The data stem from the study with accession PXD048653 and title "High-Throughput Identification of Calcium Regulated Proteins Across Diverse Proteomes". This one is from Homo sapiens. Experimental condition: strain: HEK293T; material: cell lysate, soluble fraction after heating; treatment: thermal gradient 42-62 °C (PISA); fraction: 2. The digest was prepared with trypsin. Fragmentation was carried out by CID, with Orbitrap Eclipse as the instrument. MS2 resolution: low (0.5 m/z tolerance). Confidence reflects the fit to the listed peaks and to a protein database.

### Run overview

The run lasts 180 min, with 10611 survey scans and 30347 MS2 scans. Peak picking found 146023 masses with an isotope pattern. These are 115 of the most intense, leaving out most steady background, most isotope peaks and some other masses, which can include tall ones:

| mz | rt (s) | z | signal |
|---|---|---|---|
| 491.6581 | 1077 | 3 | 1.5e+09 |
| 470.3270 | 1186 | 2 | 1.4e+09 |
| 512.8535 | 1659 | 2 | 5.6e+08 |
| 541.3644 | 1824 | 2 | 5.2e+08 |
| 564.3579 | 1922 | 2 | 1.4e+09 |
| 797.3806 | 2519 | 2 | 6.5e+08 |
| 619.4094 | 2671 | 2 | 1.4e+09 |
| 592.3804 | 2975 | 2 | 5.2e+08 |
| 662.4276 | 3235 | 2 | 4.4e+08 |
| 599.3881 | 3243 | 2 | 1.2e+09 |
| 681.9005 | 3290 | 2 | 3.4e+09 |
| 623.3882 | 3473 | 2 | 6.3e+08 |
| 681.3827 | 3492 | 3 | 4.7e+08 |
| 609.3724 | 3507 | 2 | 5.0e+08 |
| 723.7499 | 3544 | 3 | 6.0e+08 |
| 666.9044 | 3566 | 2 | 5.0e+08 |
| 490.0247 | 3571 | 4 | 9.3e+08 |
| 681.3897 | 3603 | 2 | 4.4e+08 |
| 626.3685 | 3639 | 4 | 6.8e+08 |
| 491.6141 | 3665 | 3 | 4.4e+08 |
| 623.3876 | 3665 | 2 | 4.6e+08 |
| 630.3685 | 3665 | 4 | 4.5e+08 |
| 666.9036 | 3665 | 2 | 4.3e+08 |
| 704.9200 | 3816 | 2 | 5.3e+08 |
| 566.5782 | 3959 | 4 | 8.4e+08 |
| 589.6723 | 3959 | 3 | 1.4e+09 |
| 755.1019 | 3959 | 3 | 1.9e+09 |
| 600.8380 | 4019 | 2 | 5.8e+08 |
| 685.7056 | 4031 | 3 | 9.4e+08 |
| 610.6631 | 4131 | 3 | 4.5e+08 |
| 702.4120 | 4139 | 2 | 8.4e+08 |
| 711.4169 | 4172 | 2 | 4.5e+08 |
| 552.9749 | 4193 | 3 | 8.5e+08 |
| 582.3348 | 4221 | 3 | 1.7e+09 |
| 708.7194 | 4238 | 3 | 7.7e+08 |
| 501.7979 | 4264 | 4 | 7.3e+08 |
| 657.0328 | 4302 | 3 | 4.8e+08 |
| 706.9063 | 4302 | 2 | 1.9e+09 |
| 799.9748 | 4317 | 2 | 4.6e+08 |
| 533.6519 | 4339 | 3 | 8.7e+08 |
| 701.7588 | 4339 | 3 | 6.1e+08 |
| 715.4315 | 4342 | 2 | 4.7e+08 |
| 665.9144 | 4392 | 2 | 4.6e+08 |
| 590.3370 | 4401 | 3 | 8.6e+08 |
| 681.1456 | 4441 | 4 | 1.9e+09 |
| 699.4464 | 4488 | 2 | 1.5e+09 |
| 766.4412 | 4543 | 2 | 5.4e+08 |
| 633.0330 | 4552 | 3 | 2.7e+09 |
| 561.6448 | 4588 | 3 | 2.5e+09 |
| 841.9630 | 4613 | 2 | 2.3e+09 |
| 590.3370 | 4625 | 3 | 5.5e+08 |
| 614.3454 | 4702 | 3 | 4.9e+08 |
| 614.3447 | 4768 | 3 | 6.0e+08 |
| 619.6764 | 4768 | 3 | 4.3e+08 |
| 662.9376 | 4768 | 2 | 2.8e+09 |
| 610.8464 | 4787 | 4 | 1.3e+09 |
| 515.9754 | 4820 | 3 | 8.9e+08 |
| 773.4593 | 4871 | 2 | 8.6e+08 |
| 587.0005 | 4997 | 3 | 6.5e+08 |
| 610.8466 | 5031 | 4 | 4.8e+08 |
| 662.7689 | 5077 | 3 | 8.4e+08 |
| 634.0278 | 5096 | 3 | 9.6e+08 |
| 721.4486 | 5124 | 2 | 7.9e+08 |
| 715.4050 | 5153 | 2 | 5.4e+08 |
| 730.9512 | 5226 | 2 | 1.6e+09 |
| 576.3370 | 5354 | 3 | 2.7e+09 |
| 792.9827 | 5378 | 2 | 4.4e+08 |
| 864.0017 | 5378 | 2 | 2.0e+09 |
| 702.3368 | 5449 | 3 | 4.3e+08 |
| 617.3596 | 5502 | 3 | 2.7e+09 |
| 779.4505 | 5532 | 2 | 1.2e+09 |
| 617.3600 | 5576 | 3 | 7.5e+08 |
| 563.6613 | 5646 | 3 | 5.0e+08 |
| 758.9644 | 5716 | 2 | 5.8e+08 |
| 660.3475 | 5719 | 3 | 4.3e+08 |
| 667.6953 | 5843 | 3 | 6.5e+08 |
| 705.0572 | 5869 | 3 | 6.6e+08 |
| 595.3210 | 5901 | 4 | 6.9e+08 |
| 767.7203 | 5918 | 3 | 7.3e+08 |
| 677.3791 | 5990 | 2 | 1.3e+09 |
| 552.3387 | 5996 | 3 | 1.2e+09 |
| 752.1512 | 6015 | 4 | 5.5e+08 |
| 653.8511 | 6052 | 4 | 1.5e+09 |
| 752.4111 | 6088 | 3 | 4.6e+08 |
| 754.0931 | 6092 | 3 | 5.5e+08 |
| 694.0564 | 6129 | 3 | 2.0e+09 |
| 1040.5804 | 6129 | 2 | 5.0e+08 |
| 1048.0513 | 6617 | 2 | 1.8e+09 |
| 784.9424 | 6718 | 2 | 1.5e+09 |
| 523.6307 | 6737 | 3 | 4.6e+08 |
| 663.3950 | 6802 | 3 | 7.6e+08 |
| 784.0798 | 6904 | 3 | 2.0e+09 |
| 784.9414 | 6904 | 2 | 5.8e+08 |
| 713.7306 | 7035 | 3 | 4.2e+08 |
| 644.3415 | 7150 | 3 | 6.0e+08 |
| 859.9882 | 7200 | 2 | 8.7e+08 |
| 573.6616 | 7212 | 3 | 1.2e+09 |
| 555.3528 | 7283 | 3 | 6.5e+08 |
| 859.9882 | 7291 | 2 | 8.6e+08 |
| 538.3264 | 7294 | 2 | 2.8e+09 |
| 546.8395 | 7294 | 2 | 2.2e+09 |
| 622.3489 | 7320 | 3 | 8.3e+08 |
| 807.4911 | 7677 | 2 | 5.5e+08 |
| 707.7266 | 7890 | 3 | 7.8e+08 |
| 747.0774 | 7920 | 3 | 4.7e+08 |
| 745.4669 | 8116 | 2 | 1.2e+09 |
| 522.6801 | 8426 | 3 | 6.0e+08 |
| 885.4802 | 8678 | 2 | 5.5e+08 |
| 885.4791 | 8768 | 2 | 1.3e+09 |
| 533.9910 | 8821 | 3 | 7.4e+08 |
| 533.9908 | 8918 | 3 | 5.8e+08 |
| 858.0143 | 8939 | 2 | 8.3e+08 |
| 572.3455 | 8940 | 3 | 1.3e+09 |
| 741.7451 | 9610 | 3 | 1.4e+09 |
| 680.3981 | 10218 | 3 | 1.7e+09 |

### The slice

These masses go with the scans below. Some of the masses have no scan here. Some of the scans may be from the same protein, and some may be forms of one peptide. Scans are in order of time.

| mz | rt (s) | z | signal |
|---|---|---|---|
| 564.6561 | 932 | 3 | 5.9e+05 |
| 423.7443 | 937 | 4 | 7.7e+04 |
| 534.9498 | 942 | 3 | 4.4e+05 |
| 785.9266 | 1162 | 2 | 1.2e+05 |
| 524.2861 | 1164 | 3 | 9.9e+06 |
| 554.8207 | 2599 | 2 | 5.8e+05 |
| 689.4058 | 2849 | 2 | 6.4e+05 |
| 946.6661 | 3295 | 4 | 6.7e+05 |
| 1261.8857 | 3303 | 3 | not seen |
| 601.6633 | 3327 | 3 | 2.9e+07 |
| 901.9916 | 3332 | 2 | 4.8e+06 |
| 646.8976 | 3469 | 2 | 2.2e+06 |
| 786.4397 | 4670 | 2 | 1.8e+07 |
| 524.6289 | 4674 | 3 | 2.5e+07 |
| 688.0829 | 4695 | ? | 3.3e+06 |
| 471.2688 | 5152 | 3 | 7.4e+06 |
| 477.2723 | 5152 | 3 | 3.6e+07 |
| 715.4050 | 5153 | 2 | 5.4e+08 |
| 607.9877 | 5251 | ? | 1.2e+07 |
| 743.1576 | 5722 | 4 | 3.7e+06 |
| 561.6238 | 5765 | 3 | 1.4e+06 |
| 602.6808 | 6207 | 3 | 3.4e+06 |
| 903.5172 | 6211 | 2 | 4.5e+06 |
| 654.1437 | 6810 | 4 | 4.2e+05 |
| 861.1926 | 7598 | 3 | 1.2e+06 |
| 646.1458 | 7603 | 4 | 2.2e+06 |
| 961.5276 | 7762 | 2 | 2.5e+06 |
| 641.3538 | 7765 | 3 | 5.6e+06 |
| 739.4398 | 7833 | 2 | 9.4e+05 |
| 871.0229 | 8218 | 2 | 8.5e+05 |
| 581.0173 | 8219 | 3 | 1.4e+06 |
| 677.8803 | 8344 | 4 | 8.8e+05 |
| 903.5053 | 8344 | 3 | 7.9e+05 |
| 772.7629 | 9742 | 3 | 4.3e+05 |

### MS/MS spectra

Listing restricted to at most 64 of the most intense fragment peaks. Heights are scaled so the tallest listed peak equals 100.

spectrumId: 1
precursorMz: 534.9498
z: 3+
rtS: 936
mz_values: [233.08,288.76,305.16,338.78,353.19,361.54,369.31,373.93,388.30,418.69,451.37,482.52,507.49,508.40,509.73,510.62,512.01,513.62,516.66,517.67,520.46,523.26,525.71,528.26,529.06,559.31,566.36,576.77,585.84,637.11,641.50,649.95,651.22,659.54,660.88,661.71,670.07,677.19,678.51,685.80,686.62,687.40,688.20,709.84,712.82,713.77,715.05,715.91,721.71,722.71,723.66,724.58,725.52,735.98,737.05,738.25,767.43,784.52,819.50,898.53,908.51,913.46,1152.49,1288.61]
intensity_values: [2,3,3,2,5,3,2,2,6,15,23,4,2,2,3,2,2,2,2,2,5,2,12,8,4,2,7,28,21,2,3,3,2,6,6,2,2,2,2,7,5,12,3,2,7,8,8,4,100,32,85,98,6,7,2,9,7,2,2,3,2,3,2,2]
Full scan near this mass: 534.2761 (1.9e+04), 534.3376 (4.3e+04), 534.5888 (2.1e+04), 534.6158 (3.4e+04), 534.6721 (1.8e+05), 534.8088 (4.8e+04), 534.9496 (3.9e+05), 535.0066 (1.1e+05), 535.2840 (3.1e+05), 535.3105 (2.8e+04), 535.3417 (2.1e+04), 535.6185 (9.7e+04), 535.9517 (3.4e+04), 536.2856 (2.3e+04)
Candidate: [+304.2071]-RDENW[+31.9898]DK[+304.2071], 0.40
From: Synapse-associated protein 1 (SYAP1, Q96A49), if the peptide is right
What each peak is: b2++ = 288.76, y1 = 451.37, b2-NH3 = 559.31, y2 = 566.36, b6++ = 576.77, b3-H2O = 687.40, y3-NH3 = 767.43, y3 = 784.52, b4 = 819.50, y4 = 898.53, b6 = 1152.49

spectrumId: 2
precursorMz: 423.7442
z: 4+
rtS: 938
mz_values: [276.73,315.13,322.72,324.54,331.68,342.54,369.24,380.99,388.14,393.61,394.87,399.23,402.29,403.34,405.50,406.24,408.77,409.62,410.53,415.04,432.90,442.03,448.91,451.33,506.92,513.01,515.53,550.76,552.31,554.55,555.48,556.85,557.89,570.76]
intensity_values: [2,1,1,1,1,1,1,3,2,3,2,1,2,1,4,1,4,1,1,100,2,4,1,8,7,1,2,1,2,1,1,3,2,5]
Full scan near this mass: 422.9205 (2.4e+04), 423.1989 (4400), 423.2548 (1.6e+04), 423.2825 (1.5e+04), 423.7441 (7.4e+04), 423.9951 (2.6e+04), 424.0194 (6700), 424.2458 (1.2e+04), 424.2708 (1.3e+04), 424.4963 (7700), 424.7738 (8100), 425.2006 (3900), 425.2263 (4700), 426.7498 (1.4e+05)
Candidate: [+304.2071]-HLQEAEQTK[+304.2071], 0.99
From: Importin-9 (IPO9, Q96P70)
What each peak is: y2++ = 276.73, y4++ = 405.50, y1 = 451.33, b6++ = 506.92, b7++ = 570.76

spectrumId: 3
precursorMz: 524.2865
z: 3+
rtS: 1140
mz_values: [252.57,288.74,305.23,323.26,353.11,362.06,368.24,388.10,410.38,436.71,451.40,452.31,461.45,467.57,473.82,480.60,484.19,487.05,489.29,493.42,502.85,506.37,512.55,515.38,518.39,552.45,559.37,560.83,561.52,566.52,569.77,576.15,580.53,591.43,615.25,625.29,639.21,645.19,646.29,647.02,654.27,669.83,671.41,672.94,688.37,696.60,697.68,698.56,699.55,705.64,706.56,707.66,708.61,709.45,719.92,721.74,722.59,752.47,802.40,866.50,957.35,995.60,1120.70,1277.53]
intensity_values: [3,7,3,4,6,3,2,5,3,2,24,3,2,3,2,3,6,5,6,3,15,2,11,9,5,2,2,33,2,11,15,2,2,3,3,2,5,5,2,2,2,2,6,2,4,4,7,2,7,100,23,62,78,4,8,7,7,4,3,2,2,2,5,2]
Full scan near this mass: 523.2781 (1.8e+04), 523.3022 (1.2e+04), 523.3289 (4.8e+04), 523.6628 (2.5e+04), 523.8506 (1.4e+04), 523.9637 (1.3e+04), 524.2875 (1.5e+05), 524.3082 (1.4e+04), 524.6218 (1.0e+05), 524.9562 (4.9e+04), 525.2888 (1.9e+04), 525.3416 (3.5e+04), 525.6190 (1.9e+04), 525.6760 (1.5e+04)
Candidate: [+304.2071]-RDENWDK[+304.2071], 0.99
From: Synapse-associated protein 1 (SYAP1, Q96A49)
What each peak is: b4++ = 410.38, y1 = 451.40, y1 M+1 = 452.31, b1 = 461.45, b6++ = 560.83, y2 = 566.52, b3 = 705.64, b3 M+1 = 706.56, y3 = 752.47, y4 = 866.50, y5 = 995.60, b6 = 1120.70

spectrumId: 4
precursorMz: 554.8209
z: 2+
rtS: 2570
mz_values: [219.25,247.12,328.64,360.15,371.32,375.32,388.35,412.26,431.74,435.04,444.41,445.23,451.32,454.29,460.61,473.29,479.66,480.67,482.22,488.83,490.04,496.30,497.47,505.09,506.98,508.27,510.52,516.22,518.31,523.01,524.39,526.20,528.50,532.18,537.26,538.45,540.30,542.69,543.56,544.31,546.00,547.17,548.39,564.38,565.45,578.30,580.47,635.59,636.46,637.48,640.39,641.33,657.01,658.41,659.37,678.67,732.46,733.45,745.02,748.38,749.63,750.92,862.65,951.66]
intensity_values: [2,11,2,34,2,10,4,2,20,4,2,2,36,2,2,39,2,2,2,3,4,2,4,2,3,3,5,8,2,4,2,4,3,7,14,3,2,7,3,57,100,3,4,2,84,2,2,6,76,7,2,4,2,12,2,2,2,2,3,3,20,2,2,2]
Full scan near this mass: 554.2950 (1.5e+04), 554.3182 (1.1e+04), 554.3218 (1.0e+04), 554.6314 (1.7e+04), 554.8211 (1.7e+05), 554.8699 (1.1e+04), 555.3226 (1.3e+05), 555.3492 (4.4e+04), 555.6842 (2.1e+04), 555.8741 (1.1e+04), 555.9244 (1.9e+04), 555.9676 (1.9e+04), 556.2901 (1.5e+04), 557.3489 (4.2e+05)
Candidate: DMLLANK[+304.2071], 0.99
From: Putative ribosomal protein uL10-like (RPLP0P6, Q8NHW5) (or a close relative)
What each peak is: b2 = 247.12, b3 = 360.15, y4++ = 375.32, y5++ = 431.74, y1 = 451.32, b4 = 473.29, y6++ = 497.47, b5 = 544.31, p-H2O++ = 546.00, y2-NH3 = 548.39, y2 = 565.45, y3 = 636.46, y3 M+1 = 637.48, b6-H2O = 640.39, b6-NH3 = 641.33, b6 = 658.41, b6 M+1 = 659.37, y4-NH3 = 732.46, y4 = 749.63

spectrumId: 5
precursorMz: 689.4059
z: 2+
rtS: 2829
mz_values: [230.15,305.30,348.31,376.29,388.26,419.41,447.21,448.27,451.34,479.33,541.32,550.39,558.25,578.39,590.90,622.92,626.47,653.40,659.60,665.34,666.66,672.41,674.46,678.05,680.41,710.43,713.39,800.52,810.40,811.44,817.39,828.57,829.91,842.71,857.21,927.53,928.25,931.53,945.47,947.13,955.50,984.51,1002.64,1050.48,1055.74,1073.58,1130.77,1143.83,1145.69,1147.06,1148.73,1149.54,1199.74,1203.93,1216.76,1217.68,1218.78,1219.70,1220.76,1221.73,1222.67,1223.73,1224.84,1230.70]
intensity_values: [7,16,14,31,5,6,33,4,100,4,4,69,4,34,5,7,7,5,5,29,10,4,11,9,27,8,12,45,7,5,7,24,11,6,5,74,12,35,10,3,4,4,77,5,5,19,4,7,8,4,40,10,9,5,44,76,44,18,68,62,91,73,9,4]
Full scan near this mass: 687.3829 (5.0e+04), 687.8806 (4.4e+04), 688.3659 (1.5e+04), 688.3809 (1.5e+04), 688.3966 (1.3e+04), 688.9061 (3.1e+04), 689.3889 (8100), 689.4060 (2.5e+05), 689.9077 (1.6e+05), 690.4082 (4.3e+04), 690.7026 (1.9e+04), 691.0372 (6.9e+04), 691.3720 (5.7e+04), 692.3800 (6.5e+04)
Candidate: [+304.2071]-AAMSYVK[+304.2071], 0.99
From: Isoform 2 of Cohesin subunit SA-2 (STAG2, Q8N3U4-2)
What each peak is: a1 = 348.31, b1 = 376.29, a2 = 419.41, b2 = 447.21, b2 M+1 = 448.27, y1 = 451.34, y2 or a3 = 550.39, b3 = 578.39, b4 = 665.34, p-H2O++ = 680.41, y3 = 713.39, y4 = 800.52, b5-H2O = 810.40, b5 = 828.57, b6 = 927.53, y5 = 931.53, y6-H2O = 984.51, y6 = 1002.64

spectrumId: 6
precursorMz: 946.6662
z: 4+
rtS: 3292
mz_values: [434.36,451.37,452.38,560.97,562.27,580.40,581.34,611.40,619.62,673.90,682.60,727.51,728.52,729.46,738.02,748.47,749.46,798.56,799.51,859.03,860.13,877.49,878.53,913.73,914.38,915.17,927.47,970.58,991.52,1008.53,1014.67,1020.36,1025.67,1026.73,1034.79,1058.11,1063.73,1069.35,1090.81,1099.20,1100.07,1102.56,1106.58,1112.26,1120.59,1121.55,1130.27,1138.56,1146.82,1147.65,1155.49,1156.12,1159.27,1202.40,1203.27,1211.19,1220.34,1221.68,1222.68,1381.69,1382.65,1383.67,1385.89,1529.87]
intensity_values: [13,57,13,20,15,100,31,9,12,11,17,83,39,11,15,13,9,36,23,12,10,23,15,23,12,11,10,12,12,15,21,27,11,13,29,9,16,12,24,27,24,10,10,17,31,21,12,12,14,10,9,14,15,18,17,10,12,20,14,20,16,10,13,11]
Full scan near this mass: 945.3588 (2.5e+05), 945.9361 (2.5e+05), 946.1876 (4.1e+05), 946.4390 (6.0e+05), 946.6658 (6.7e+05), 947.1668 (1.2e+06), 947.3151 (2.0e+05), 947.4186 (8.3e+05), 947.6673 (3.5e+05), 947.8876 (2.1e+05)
Candidate: [+304.2071]-EGQEENETC[+57.0215]SGGNENQELQDGC[+57.0215]SEAFEK[+304.2071], 0.99
From: Elongation factor-like GTPase 1 (EFL1, Q7Z2Z2)
What each peak is: b1 = 434.36, y1 = 451.37, y1 M+1 = 452.38, y2 = 580.40, y2 M+1 = 581.34, y9++ = 673.90, y3 = 727.51, y3 M+1 = 728.52, y10++ = 738.02, b4 = 748.47, y4 = 798.56, y4 M+1 = 799.51, y12++ = 859.03, b5 = 877.49, b5 M+1 = 878.53, b14++ = 913.73, y5 = 927.47, b15++ = 970.58, b6 = 991.52, y6 = 1014.67, b16-H2O++ = 1025.67, b16++ = 1034.79, b17++ = 1099.20, b7-H2O = 1102.56, b7 = 1120.59, b7 M+1 = 1121.55, y17++ = 1130.27, b18++ = 1155.49, y19++ = 1202.40, b8 = 1221.68, b8 M+1 = 1222.68, b9 = 1381.69, b9 M+1 = 1382.65, b22++ = 1385.89

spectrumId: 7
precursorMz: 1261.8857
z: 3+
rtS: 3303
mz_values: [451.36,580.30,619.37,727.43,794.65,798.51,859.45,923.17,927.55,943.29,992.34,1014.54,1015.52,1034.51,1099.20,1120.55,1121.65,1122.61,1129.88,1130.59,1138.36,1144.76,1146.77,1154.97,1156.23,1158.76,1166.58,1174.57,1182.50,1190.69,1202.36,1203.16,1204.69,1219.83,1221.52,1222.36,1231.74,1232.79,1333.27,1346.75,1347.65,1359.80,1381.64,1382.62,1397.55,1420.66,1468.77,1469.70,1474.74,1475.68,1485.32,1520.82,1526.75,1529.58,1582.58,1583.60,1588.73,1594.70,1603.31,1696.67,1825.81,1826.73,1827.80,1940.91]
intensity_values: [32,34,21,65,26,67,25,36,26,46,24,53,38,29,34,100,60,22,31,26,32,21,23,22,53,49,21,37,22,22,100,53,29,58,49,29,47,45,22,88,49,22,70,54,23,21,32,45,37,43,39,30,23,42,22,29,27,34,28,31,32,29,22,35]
The same neutral mass as scan 6, in a different charge state and at about the same time. Shared peaks include scan 6's y1, y2, y3, y4, y5, y6, y17++ and y19++.
Candidate: [+304.2071]-EGQEENETC[+57.0215]SGGNENQELQDGC[+57.0215]SEAFEK[+304.2071], 0.99
From: Elongation factor-like GTPase 1 (EFL1, Q7Z2Z2)
What each peak is: y1 = 451.36, y2 = 580.30, b3 = 619.37, y3 = 727.43, y11++ = 794.65, y4 = 798.51, b5-H2O = 859.45, y13++ = 923.17, y5 = 927.55, y6 = 1014.54, y6 M+1 = 1015.52, b16++ = 1034.51, b17++ = 1099.20, b7 = 1120.55, b7 M+1 = 1121.65, y17++ = 1129.88, b18-H2O++ = 1146.77, y18++ = 1158.76, y7 = 1174.57, y19++ = 1202.36, b19++ = 1219.83, b8 = 1221.52, b8 M+1 = 1222.36, y8 = 1231.74, y8 M+1 = 1232.79, y9 = 1346.75, y9 M+1 = 1347.65, b9 = 1381.64, b9 M+1 = 1382.62, y22++ = 1397.55, b10 = 1468.77, y10 = 1474.74, b25++ = 1529.58, b12 = 1582.58, y25++ = 1583.60, b13 = 1696.67, b14 = 1825.81, b14 M+1 = 1826.73

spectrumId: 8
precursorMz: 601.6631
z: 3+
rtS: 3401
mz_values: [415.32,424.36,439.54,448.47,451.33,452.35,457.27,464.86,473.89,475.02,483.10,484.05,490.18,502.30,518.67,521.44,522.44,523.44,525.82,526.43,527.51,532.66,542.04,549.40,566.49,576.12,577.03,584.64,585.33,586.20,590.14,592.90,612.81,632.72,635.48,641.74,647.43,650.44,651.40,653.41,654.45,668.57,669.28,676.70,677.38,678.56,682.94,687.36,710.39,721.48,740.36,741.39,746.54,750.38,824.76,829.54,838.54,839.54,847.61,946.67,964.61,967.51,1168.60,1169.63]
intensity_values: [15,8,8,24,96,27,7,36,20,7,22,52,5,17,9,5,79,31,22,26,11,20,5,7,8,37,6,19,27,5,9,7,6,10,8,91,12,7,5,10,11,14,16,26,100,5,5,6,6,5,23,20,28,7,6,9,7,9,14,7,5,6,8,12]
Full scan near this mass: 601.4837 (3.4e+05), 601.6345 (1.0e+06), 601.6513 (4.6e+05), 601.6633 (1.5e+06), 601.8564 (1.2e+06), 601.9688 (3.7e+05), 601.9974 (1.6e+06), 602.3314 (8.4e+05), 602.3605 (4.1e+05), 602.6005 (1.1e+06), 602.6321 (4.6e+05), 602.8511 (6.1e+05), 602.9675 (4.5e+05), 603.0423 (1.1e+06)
Candidate: [+304.2071]-FEEQGASDLAK[+304.2071], 0.99
From: Elongation factor-like GTPase 1 (EFL1, Q7Z2Z2)
What each peak is: a1 = 424.36, b5++ = 448.47, y1 = 451.33, b6++ = 484.05, y2 = 522.44, y2 M+1 = 523.44, b8-H2O++ = 576.12, y3 = 635.48, b9++ = 641.74, y10++ or b10++ = 676.70, b3 = 710.39, y4 = 750.38, b4 = 838.54, b8 = 1168.60

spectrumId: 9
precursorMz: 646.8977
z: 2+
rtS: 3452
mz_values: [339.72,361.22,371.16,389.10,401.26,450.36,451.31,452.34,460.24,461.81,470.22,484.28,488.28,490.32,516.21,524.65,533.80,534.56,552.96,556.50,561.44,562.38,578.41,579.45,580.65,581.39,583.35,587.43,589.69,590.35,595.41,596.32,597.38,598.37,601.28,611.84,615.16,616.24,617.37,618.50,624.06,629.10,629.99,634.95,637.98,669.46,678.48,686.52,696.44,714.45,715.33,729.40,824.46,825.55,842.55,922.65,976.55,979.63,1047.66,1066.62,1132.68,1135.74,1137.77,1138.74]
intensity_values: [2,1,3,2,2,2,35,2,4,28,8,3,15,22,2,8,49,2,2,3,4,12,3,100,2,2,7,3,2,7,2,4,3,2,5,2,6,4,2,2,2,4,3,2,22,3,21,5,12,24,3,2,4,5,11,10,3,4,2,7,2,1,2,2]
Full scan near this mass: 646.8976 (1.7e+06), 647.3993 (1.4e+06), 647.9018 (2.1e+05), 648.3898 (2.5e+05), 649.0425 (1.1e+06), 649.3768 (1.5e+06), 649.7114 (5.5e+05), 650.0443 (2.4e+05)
Candidate: ILSGPFVQK[+304.2071], 0.99
From: Trifunctional purine biosynthetic protein adenosine-3 (GART, P22102)
What each peak is: b4 = 371.16, y1 = 451.31, y1 M+1 = 452.34, y5++ = 461.81, y6++ = 490.32, y7++ = 533.80, y2-H2O = 561.44, y2-NH3 = 562.38, y2 = 579.45, y2 M+1 = 580.65, a6 = 587.43, y8++ = 590.35, p-H2O++ = 637.98, y3 = 678.48, b7-H2O = 696.44, b7 = 714.45, b7 M+1 = 715.33, b8-H2O = 824.46, b8 = 842.55, y5 = 922.65, y6 = 979.63, y7 = 1066.62

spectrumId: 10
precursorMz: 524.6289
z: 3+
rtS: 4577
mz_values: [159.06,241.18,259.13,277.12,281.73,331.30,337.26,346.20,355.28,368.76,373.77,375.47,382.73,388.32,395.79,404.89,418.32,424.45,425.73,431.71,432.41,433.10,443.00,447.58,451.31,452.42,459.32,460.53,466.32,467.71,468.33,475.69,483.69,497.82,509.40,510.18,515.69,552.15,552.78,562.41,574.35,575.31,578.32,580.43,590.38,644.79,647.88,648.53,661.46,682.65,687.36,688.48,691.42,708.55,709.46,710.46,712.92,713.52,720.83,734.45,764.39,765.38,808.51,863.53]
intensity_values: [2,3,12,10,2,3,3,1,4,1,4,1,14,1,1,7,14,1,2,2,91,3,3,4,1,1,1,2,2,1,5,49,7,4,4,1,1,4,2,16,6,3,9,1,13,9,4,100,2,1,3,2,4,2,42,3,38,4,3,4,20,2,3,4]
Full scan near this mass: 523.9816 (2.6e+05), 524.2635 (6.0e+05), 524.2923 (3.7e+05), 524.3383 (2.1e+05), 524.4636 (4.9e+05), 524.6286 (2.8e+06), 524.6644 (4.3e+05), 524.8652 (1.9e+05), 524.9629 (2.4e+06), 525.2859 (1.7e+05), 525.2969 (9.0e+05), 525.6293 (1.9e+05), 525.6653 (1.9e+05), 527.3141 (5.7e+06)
Candidate: [+304.2071]-IC[+57.0215]WVK[+304.2071]EE, 0.99
From: Trifunctional purine biosynthetic protein adenosine-3 (GART, P22102)
What each peak is: y2-H2O = 259.13, y2 = 277.12, y3++ = 355.28, b3++ = 382.73, y4++ = 404.89, b1 = 418.32, b4++ = 432.41, y5++ = 497.82, b2 = 578.32, b5++ = 648.53, y3-H2O = 691.42, y3 = 709.46, y3 M+1 = 710.46, b6++ = 712.92, b3 = 764.39, b3 M+1 = 765.38, y4 = 808.51, b4 = 863.53

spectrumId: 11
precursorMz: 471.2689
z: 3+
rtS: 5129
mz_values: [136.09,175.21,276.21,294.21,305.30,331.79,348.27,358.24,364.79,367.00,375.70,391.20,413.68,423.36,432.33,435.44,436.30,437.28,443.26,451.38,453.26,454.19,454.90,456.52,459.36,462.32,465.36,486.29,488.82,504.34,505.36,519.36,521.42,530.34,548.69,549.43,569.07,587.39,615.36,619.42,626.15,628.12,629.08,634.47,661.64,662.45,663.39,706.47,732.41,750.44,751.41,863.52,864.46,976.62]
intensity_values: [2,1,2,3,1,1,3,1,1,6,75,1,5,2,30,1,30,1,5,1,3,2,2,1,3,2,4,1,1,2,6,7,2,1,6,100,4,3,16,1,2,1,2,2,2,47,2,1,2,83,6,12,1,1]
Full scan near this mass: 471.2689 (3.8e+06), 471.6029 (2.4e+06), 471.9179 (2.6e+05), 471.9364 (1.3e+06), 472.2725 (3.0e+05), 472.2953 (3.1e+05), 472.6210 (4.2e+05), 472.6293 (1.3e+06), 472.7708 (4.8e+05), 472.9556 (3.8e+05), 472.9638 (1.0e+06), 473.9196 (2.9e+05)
Candidate: [+304.2071]-MLLYT[-18.0106]EVTR, 0.90
From: Rab GDP dissociation inhibitor beta (GDI2, P50395) (or a close relative)
What each peak is: imm Y = 136.09, y2 = 276.21, y5++ = 294.21, y6++ = 375.70, y7-H2O++ = 423.36, y7++ = 432.33, b1 = 436.30, b1 M+1 = 437.28, b5++ = 454.90, p-H2O+++ = 465.36, y4 = 504.34, b6++ = 519.36, b2 = 549.43, b7++ = 569.07, y5 = 587.39, a3 = 634.47, b3 = 662.45, b3 M+1 = 663.39, y6-H2O = 732.41, y6 = 750.44, y6 M+1 = 751.41, y7 = 863.52, y7 M+1 = 864.46, y8 = 976.62

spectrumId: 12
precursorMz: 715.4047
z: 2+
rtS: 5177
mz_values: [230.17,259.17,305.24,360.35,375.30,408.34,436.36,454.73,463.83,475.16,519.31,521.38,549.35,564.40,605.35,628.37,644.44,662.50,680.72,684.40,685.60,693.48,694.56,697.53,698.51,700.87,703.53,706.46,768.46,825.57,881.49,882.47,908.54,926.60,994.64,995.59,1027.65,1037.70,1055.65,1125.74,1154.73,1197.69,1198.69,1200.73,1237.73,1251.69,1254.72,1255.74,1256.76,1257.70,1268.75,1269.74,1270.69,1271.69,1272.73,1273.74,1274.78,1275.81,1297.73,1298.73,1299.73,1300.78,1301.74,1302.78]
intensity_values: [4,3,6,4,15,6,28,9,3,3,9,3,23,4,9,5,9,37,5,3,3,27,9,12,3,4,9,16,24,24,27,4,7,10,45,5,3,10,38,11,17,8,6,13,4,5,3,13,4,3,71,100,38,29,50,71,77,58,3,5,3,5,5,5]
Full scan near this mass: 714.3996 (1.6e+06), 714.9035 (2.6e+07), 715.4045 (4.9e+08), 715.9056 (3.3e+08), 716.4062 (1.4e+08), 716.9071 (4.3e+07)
Compared with scan 11, the neutral mass is about 18.01 Da heavier. Recurring here: that scan's b1, b2 and b3. Moved by the same mass: that scan's y5 to 605.35, y6 to 768.46, y7 to 881.49, y8 to 994.64.
Candidate: [+304.2071]-MLLYTEVTR, 0.99
From: Rab GDP dissociation inhibitor beta (GDI2, P50395) (or a close relative)
What each peak is: y2-NH3 = 259.17, y3 = 375.30, a1 = 408.34, b1 = 436.36, a2 = 521.38, b2 = 549.35, y5 = 605.35, b3-H2O = 644.44, b3 = 662.50, p-H2O++ = 706.46, y6 = 768.46, b4 = 825.57, y7 = 881.49, y7 M+1 = 882.47, b5-H2O = 908.54, b5 = 926.60, y8 = 994.64, y8 M+1 = 995.59, a6 = 1027.65, b6-H2O = 1037.70, b6 = 1055.65, b7 = 1154.73, b8-H2O = 1237.73, b8 = 1255.74, b8 M+1 = 1256.76

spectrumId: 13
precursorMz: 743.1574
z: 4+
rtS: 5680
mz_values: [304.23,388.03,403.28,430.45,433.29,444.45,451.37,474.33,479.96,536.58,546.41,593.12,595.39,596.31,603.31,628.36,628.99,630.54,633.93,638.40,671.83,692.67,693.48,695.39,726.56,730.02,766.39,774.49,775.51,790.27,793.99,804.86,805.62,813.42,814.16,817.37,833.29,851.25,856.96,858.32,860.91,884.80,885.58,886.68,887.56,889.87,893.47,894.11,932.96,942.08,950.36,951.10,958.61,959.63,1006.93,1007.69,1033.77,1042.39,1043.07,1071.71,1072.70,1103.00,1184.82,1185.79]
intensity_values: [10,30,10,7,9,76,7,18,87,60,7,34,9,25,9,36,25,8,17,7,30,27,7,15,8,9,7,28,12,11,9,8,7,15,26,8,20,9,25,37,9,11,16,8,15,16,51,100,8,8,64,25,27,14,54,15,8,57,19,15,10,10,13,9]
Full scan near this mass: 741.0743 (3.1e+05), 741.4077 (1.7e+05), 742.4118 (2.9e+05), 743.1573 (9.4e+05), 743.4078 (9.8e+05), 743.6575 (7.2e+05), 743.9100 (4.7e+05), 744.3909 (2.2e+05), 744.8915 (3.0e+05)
Candidate: [+304.2071]-QLNNLALLC[+57.0215]QNQGK[+304.2071]YEAVER, 0.99
From: Kinesin light chain 4 (KLC4, Q9NSK0)
What each peak is: y2 = 304.23, y3 = 403.28, b1 = 433.29, b5++ = 444.45, y4 = 474.33, b6++ = 479.96, b2 = 546.41, b8++ = 593.12, y12+++ = 596.31, y5 = 603.31, y8++ = 628.36, y13+++ = 633.93, y9++ = 692.67, y15+++ = 695.39, y6 = 766.39, b4 = 774.49, b4 M+1 = 775.51, b11++ = 793.99, y11++ = 813.42, b12++ = 858.32, b5 = 887.56, y12++ = 893.47, y13++ = 950.36, b6 = 958.61, b6 M+1 = 959.63, y14++ = 1006.93, y15++ = 1042.39, b7 = 1071.71, b7 M+1 = 1072.70, b14++ = 1103.00, b8 = 1184.82, b8 M+1 = 1185.79

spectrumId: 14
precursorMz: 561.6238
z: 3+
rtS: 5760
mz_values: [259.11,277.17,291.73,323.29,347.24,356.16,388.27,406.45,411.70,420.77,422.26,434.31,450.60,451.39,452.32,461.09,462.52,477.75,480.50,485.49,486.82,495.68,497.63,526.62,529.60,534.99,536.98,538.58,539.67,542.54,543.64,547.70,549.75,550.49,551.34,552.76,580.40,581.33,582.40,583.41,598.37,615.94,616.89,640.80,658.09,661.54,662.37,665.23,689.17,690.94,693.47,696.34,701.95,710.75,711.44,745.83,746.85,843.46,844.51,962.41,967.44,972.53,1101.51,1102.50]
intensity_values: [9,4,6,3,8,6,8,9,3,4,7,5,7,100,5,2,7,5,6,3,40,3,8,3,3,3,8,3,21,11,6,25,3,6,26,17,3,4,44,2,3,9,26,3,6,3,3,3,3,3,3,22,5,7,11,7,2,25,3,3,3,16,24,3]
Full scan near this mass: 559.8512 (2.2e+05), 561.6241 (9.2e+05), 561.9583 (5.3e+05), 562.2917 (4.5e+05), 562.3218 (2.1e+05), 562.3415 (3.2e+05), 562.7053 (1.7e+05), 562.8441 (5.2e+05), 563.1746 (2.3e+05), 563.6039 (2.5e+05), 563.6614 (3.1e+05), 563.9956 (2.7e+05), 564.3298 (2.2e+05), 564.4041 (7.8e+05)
Candidate: [+304.2071]-EFDFEEMK[+304.2071], 0.99
From: Rab GDP dissociation inhibitor beta (GDI2, P50395)
What each peak is: y4++ = 420.77, b4++ = 422.26, y1 = 451.39, y1 M+1 = 452.32, b5++ = 486.82, b6++ = 551.34, b2 = 581.33, y2 = 582.40, y2 M+1 = 583.41, y3-H2O = 693.47, b3 = 696.34, y3 = 711.44, b4 = 843.46, b4 M+1 = 844.51, b5 = 972.53, b6 = 1101.51

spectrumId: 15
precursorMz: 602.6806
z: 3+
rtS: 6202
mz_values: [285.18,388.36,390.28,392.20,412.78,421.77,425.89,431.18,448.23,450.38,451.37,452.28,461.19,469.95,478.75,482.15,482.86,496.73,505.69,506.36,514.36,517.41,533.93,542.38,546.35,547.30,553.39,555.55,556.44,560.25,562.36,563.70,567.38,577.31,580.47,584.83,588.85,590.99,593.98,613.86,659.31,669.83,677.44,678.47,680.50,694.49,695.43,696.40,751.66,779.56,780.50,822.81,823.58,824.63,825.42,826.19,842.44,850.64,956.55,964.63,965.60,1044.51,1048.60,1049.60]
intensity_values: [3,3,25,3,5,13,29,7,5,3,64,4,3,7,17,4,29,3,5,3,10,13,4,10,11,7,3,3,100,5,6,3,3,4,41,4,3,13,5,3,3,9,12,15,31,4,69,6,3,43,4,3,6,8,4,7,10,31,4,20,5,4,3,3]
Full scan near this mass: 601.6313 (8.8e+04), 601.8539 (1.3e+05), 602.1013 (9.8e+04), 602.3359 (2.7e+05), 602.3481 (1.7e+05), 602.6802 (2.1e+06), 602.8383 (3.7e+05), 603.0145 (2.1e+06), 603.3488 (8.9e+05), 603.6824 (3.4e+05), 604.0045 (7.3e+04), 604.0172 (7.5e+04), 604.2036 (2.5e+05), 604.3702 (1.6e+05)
Candidate: [+304.2071]-LVYVANFDEK[+304.2071], 0.99
From: Rab GDP dissociation inhibitor beta (GDI2, P50395)
What each peak is: a1 or b4++ = 390.28, y4++ = 421.77, b5++ = 425.89, y1 = 451.37, y1 M+1 = 452.28, y5++ = 478.75, b6++ = 482.86, y6++ = 514.36, b2 = 517.41, b7++ = 556.44, y2-H2O = 562.36, y2 = 580.47, b8++ = 613.86, y3-H2O = 677.44, b9++ or y3-NH3 = 678.47, b3 = 680.50, y3 = 695.43, y3 M+1 = 696.40, b4 = 779.56, b4 M+1 = 780.50, y4 = 842.44, b5 = 850.64, y5 = 956.55, b6 = 964.63, b6 M+1 = 965.60

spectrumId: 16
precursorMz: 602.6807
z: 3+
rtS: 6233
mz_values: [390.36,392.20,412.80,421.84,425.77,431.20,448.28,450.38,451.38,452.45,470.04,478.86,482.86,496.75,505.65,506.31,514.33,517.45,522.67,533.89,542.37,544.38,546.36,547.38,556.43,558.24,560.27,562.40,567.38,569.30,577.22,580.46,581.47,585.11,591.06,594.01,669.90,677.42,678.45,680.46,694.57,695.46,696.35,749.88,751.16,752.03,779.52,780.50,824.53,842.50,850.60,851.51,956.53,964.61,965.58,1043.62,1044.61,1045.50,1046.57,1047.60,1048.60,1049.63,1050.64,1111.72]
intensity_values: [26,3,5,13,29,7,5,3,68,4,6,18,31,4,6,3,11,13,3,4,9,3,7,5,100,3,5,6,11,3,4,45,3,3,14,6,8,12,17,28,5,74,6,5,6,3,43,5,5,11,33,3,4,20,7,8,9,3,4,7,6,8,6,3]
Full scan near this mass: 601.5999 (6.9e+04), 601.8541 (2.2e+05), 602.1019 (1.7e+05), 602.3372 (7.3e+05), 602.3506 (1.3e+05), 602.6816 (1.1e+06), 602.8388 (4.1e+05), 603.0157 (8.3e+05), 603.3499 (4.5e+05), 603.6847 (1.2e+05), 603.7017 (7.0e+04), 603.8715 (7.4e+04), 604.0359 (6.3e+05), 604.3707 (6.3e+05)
The same precursor as scan 15. Recurring here: that scan's y1, y2, y3, y4, y4++, y5, y5++ and y6++.
Candidate: [+304.2071]-LVYVANFDEK[+304.2071], 0.99
From: Rab GDP dissociation inhibitor beta (GDI2, P50395)
What each peak is: a1 = 390.36, y4++ = 421.84, b5++ = 425.77, y1 = 451.38, y1 M+1 = 452.45, y5++ = 478.86, b6++ = 482.86, y6++ = 514.33, b2 = 517.45, b7++ = 556.43, y2-H2O = 562.40, y2 = 580.46, y2 M+1 = 581.47, y3-H2O = 677.42, b9++ or y3-NH3 = 678.45, b3 = 680.46, y3 = 695.46, y3 M+1 = 696.35, b4 = 779.52, b4 M+1 = 780.50, y4-H2O = 824.53, y4 = 842.50, b5 = 850.60, b5 M+1 = 851.51, y5 = 956.53, b6 = 964.61, b6 M+1 = 965.58, b7 = 1111.72

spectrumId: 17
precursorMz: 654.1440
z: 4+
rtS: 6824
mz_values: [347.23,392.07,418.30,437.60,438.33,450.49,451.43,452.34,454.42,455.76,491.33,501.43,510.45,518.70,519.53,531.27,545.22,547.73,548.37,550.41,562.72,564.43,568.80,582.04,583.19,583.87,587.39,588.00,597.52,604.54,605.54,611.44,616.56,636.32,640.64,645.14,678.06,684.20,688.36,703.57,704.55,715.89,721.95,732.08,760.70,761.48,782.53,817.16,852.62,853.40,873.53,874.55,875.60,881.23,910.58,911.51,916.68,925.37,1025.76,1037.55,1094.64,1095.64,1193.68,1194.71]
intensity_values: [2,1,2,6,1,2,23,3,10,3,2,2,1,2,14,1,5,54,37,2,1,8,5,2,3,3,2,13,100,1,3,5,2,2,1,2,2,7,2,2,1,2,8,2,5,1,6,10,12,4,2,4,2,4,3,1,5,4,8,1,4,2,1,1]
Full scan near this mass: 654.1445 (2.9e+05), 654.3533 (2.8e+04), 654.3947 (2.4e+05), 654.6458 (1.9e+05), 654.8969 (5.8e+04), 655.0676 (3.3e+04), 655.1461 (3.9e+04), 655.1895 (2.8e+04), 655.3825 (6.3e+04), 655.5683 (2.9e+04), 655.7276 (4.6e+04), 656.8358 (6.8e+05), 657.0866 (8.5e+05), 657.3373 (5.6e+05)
Candidate: [+304.2071]-LGK[+304.2071]PGLGGSSGLAGAW[+31.9898]LK[+304.2071], 0.90
From: Methylated-DNA--protein-cysteine methyltransferase (MGMT, P16455)
What each peak is: y1 = 451.43, y1 M+1 = 452.34, b3++ = 454.42, y5++ = 455.76, y6++ = 491.33, y7++ = 547.73, y2 = 564.43, b6++ = 588.00, b7++ = 616.56, b11++ = 760.70, y3 = 782.53, b12++ = 817.16, b13++ = 852.62, b14++ = 881.23, y5 = 910.58, y5 M+1 = 911.51, b15++ = 916.68, b16++ = 1025.76, y7 = 1094.64, y7 M+1 = 1095.64

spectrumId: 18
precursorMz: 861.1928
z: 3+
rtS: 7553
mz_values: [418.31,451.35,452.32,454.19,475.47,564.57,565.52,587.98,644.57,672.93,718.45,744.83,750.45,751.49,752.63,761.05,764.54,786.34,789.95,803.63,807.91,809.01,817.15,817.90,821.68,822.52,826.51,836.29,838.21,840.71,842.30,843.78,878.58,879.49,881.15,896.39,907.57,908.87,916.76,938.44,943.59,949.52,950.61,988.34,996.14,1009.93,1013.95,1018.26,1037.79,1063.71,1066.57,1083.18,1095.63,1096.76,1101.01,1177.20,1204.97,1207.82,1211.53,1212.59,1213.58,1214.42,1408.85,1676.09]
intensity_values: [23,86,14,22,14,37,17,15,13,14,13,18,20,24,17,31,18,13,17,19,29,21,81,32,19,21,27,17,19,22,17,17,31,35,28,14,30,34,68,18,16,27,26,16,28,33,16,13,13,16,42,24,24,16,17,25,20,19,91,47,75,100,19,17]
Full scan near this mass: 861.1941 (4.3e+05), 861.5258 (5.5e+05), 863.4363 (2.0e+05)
Compared with scan 17, the neutral mass is about 31.99 Da lighter. Recurring here: that scan's b6++, b12++, b14++, b15++, y1 and y2. Shifted by that mass, divided by the ion's charge: scan 17's b16++ to 1009.93, y3 to 750.45, y5 to 878.58.
Candidate: [+304.2071]-LGK[+304.2071]PGLGGSSGLAGAWLK[+304.2071], 0.99
From: Methylated-DNA--protein-cysteine methyltransferase (MGMT, P16455)
What each peak is: b1 = 418.31, y1 = 451.35, y1 M+1 = 452.32, b2 or y6++ = 475.47, y2 = 564.57, y2 M+1 = 565.52, b6++ = 587.98, y3 = 750.45, b11-H2O++ = 751.49, y14++ = 789.95, b12++ = 817.15, y4 = 821.68, y15++ = 838.21, b13-H2O++ = 843.78, y5 = 878.58, a3 = 879.49, b14++ = 881.15, b3 = 907.57, b15++ = 916.76, y6 = 949.52, b16++ = 1009.93, b17++ = 1066.57

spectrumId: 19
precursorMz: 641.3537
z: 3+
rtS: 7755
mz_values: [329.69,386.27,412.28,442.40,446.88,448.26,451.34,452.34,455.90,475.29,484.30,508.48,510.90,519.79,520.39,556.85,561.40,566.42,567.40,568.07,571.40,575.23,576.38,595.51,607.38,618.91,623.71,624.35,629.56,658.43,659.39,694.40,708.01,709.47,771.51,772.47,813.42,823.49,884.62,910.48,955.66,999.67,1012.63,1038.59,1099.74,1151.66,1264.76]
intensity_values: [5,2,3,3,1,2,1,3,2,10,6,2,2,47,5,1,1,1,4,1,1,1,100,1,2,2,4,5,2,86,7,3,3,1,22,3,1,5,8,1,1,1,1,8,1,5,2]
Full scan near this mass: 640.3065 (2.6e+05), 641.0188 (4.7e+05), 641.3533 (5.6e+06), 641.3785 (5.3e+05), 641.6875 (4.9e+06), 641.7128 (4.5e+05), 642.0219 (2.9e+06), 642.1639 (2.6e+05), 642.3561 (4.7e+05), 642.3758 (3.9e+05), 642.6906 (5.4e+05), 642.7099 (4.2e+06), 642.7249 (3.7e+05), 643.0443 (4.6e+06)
Candidate: [+304.2071]-FNQESGALIPLC[+57.0215]LR, 0.99
From: Suppressor of fused homolog (SUFU, Q9UMX1)
What each peak is: y5++ = 329.69, b4++ = 412.28, b1 = 452.34, b6-H2O++ = 475.29, b6++ = 484.30, b7-H2O++ = 510.90, b7++ = 519.79, b8-H2O++ = 567.40, b8++ = 576.38, y5 = 658.43, y5 M+1 = 659.39, b3 = 694.40, y6 = 771.51, y6 M+1 = 772.47, b4 = 823.49, y7 = 884.62, y8 = 955.66, y9 = 1012.63, b7 = 1038.59, b8 = 1151.66, b9 = 1264.76

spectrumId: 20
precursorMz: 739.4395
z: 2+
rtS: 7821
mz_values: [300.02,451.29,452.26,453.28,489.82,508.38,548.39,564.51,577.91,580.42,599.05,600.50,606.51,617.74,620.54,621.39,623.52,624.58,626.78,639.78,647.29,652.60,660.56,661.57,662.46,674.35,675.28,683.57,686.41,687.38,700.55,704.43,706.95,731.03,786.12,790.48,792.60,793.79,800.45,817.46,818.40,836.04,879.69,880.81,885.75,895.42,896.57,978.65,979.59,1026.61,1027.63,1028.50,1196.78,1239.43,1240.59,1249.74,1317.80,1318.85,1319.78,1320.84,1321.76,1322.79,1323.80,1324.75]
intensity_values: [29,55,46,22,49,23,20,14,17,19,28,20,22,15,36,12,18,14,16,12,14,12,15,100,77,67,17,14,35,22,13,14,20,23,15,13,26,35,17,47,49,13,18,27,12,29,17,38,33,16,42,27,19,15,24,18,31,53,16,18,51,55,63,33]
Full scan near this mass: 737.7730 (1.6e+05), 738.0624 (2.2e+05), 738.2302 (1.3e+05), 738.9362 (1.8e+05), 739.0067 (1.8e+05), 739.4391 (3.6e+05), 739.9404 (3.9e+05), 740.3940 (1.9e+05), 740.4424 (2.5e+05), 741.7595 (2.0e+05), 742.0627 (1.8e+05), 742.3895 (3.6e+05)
Candidate: [+304.2071]-FFSMPLK[+304.2071], 0.99
From: U6 snRNA phosphodiesterase 1 (USB1, Q9BQ65)
What each peak is: y1 = 451.29, y2 = 564.51, y3 = 661.57, b3 = 686.41, y4 = 792.60, b4 = 817.46, y5 = 879.69, y6 = 1026.61, b6 = 1027.63, b6 M+1 = 1028.50

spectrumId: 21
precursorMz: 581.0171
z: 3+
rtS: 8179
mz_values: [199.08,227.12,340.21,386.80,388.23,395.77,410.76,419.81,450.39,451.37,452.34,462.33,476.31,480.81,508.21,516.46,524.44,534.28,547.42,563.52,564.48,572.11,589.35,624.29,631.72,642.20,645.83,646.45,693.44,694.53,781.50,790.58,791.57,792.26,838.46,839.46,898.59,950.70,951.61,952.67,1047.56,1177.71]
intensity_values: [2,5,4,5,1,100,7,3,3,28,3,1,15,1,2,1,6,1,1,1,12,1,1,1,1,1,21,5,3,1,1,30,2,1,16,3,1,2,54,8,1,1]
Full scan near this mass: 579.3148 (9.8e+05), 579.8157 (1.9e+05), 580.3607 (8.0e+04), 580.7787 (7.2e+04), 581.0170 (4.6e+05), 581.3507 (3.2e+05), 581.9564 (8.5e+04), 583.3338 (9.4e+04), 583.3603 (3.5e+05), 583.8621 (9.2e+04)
Candidate: [+304.2071]-EIFSGLPELK[+304.2071], 0.99
From: tRNA (cytosine(72)-C(5))-methyltransferase NSUN6 (NSUN6, Q8TEA1)
What each peak is: y4++ = 395.77, b5-H2O++ = 410.76, b5++ = 419.81, y1 = 451.37, b6++ = 476.31, y7++ = 524.44, y2 = 564.48, b9++ = 645.83, y3 = 693.44, b4 = 781.50, y4 = 790.58, y4 M+1 = 791.57, b5 = 838.46, b5 M+1 = 839.46, b6 = 951.61, b6 M+1 = 952.67, b8 = 1177.71

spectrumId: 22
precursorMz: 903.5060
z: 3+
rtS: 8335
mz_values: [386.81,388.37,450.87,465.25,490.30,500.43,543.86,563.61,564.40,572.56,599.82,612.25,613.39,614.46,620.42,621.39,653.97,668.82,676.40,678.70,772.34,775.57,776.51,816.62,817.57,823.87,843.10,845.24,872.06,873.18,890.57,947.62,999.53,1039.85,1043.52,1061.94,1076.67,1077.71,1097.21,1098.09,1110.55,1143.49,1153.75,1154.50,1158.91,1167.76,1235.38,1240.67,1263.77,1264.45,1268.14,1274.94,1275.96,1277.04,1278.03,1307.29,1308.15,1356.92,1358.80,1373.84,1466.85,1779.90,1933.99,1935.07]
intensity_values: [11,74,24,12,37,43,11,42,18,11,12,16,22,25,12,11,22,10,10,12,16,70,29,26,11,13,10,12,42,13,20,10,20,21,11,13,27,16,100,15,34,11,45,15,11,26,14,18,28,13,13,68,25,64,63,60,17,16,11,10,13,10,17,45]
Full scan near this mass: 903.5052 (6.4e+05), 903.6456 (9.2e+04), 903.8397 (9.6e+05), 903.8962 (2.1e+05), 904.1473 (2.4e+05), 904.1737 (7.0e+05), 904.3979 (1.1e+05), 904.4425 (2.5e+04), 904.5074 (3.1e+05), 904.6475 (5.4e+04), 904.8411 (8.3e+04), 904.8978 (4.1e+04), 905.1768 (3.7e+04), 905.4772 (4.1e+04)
Candidate: [+304.2071]-ANPTQLNTVEFLWDPAK[+304.2071]R, 0.99
From: Alpha-globin transcription factor CP2 (TFCP2, Q12800)
What each peak is: y4++ = 388.37, b2 = 490.30, b9-H2O++ = 613.39, y3 = 678.70, y4 = 775.57, y4 M+1 = 776.51, b5 = 816.62, b5 M+1 = 817.57, y5 or y12++ = 890.57, b7 = 1043.52, y15++ = 1061.94, y6 = 1076.67, y6 M+1 = 1077.71, y16++ = 1110.55, b17++ = 1268.14, y12 = 1779.90, b14 = 1933.99

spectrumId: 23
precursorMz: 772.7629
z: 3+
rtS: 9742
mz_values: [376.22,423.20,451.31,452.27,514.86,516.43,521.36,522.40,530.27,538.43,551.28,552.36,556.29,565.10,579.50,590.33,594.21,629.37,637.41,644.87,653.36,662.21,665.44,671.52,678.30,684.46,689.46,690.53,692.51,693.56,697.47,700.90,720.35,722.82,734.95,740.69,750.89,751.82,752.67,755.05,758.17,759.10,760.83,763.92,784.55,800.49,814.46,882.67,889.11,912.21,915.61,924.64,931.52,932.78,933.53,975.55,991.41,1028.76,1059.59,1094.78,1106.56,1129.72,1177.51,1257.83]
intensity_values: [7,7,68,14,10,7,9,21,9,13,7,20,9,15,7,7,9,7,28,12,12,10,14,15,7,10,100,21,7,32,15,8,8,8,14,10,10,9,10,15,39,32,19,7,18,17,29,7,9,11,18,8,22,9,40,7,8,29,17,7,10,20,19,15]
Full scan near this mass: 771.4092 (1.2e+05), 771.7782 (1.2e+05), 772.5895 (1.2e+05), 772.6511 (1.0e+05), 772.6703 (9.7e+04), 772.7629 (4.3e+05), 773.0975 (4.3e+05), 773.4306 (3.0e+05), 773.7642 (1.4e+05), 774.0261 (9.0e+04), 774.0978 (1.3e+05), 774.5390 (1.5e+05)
Candidate: not identified

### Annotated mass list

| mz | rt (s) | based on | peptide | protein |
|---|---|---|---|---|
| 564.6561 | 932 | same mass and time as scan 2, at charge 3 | [+304.2071]-HLQEAEQTK[+304.2071] | IPO9 |
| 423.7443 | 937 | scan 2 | [+304.2071]-HLQEAEQTK[+304.2071] | IPO9 |
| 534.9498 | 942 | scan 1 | [+304.2071]-RDENW[+31.9898]DK[+304.2071] (only a guess) | SYAP1, if the peptide is right |
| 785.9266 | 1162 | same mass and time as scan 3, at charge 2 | [+304.2071]-RDENWDK[+304.2071] | SYAP1 |
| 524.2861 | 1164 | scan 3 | [+304.2071]-RDENWDK[+304.2071] | SYAP1 |
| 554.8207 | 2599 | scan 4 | DMLLANK[+304.2071] | RPLP0P6 (or a close relative) |
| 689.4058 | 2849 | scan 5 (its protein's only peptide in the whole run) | [+304.2071]-AAMSYVK[+304.2071] | STAG2 (rests on one peptide) |
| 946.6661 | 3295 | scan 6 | [+304.2071]-EGQEENETC[+57.0215]SGGNENQELQDGC[+57.0215]SEAFEK[+304.2071] | EFL1 |
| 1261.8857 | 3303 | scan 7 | [+304.2071]-EGQEENETC[+57.0215]SGGNENQELQDGC[+57.0215]SEAFEK[+304.2071] | EFL1 |
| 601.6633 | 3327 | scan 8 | [+304.2071]-FEEQGASDLAK[+304.2071] | EFL1 |
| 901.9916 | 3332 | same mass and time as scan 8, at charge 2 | [+304.2071]-FEEQGASDLAK[+304.2071] | EFL1 |
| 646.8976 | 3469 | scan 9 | ILSGPFVQK[+304.2071] | GART |
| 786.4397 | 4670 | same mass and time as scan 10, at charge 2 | [+304.2071]-IC[+57.0215]WVK[+304.2071]EE | GART |
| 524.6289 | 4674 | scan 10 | [+304.2071]-IC[+57.0215]WVK[+304.2071]EE | GART |
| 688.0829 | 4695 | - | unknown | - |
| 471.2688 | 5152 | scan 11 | [+304.2071]-MLLYT[-18.0106]EVTR | GDI2 (or a close relative) |
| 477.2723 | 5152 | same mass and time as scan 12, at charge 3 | [+304.2071]-MLLYTEVTR | GDI2 (or a close relative) |
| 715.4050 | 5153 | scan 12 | [+304.2071]-MLLYTEVTR | GDI2 (or a close relative) |
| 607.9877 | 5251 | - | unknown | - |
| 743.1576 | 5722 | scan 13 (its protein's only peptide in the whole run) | [+304.2071]-QLNNLALLC[+57.0215]QNQGK[+304.2071]YEAVER | KLC4 (rests on one peptide) |
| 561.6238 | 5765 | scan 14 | [+304.2071]-EFDFEEMK[+304.2071] | GDI2 |
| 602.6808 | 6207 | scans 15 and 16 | [+304.2071]-LVYVANFDEK[+304.2071] | GDI2 |
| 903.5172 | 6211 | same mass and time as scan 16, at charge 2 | [+304.2071]-LVYVANFDEK[+304.2071] | GDI2 |
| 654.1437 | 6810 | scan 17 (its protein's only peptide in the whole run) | [+304.2071]-LGK[+304.2071]PGLGGSSGLAGAW[+31.9898]LK[+304.2071] | MGMT (rests on one peptide) |
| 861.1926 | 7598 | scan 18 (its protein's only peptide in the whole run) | [+304.2071]-LGK[+304.2071]PGLGGSSGLAGAWLK[+304.2071] | MGMT (rests on one peptide) |
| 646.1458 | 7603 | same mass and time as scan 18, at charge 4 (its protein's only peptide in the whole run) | [+304.2071]-LGK[+304.2071]PGLGGSSGLAGAWLK[+304.2071] | MGMT (rests on one peptide) |
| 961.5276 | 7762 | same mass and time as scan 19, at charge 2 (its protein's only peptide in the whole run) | [+304.2071]-FNQESGALIPLC[+57.0215]LR | SUFU (rests on one peptide) |
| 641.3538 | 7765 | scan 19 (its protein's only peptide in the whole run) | [+304.2071]-FNQESGALIPLC[+57.0215]LR | SUFU (rests on one peptide) |
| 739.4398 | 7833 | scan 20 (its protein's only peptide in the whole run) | [+304.2071]-FFSMPLK[+304.2071] | USB1 (rests on one peptide) |
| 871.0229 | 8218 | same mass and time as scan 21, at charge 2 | [+304.2071]-EIFSGLPELK[+304.2071] | NSUN6 |
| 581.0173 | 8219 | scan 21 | [+304.2071]-EIFSGLPELK[+304.2071] | NSUN6 |
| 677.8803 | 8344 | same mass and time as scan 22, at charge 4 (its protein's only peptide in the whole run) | [+304.2071]-ANPTQLNTVEFLWDPAK[+304.2071]R | TFCP2 (rests on one peptide) |
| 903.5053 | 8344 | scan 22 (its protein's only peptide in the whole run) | [+304.2071]-ANPTQLNTVEFLWDPAK[+304.2071]R | TFCP2 (rests on one peptide) |
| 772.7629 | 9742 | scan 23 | unknown | - |

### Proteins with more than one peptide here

- Scans 6, 7 and 8: 2 peptides of Elongation factor-like GTPase 1 (EFL1, Q7Z2Z2). These scans cover residues 902-940 of its 1120 residues.
- Scans 9 and 10: 2 peptides of Trifunctional purine biosynthetic protein adenosine-3 (GART, P22102). These scans cover residues 898-906 and 1004-1010 of its 1010 residues.
- Scans 11, 12, 14, 15 and 16: 3 peptides of Rab GDP dissociation inhibitor beta (GDI2, P50395). These scans cover residues 90-98, 144-153 and 428-435 of its 445 residues. 1 of the peptides could also come from a close relative.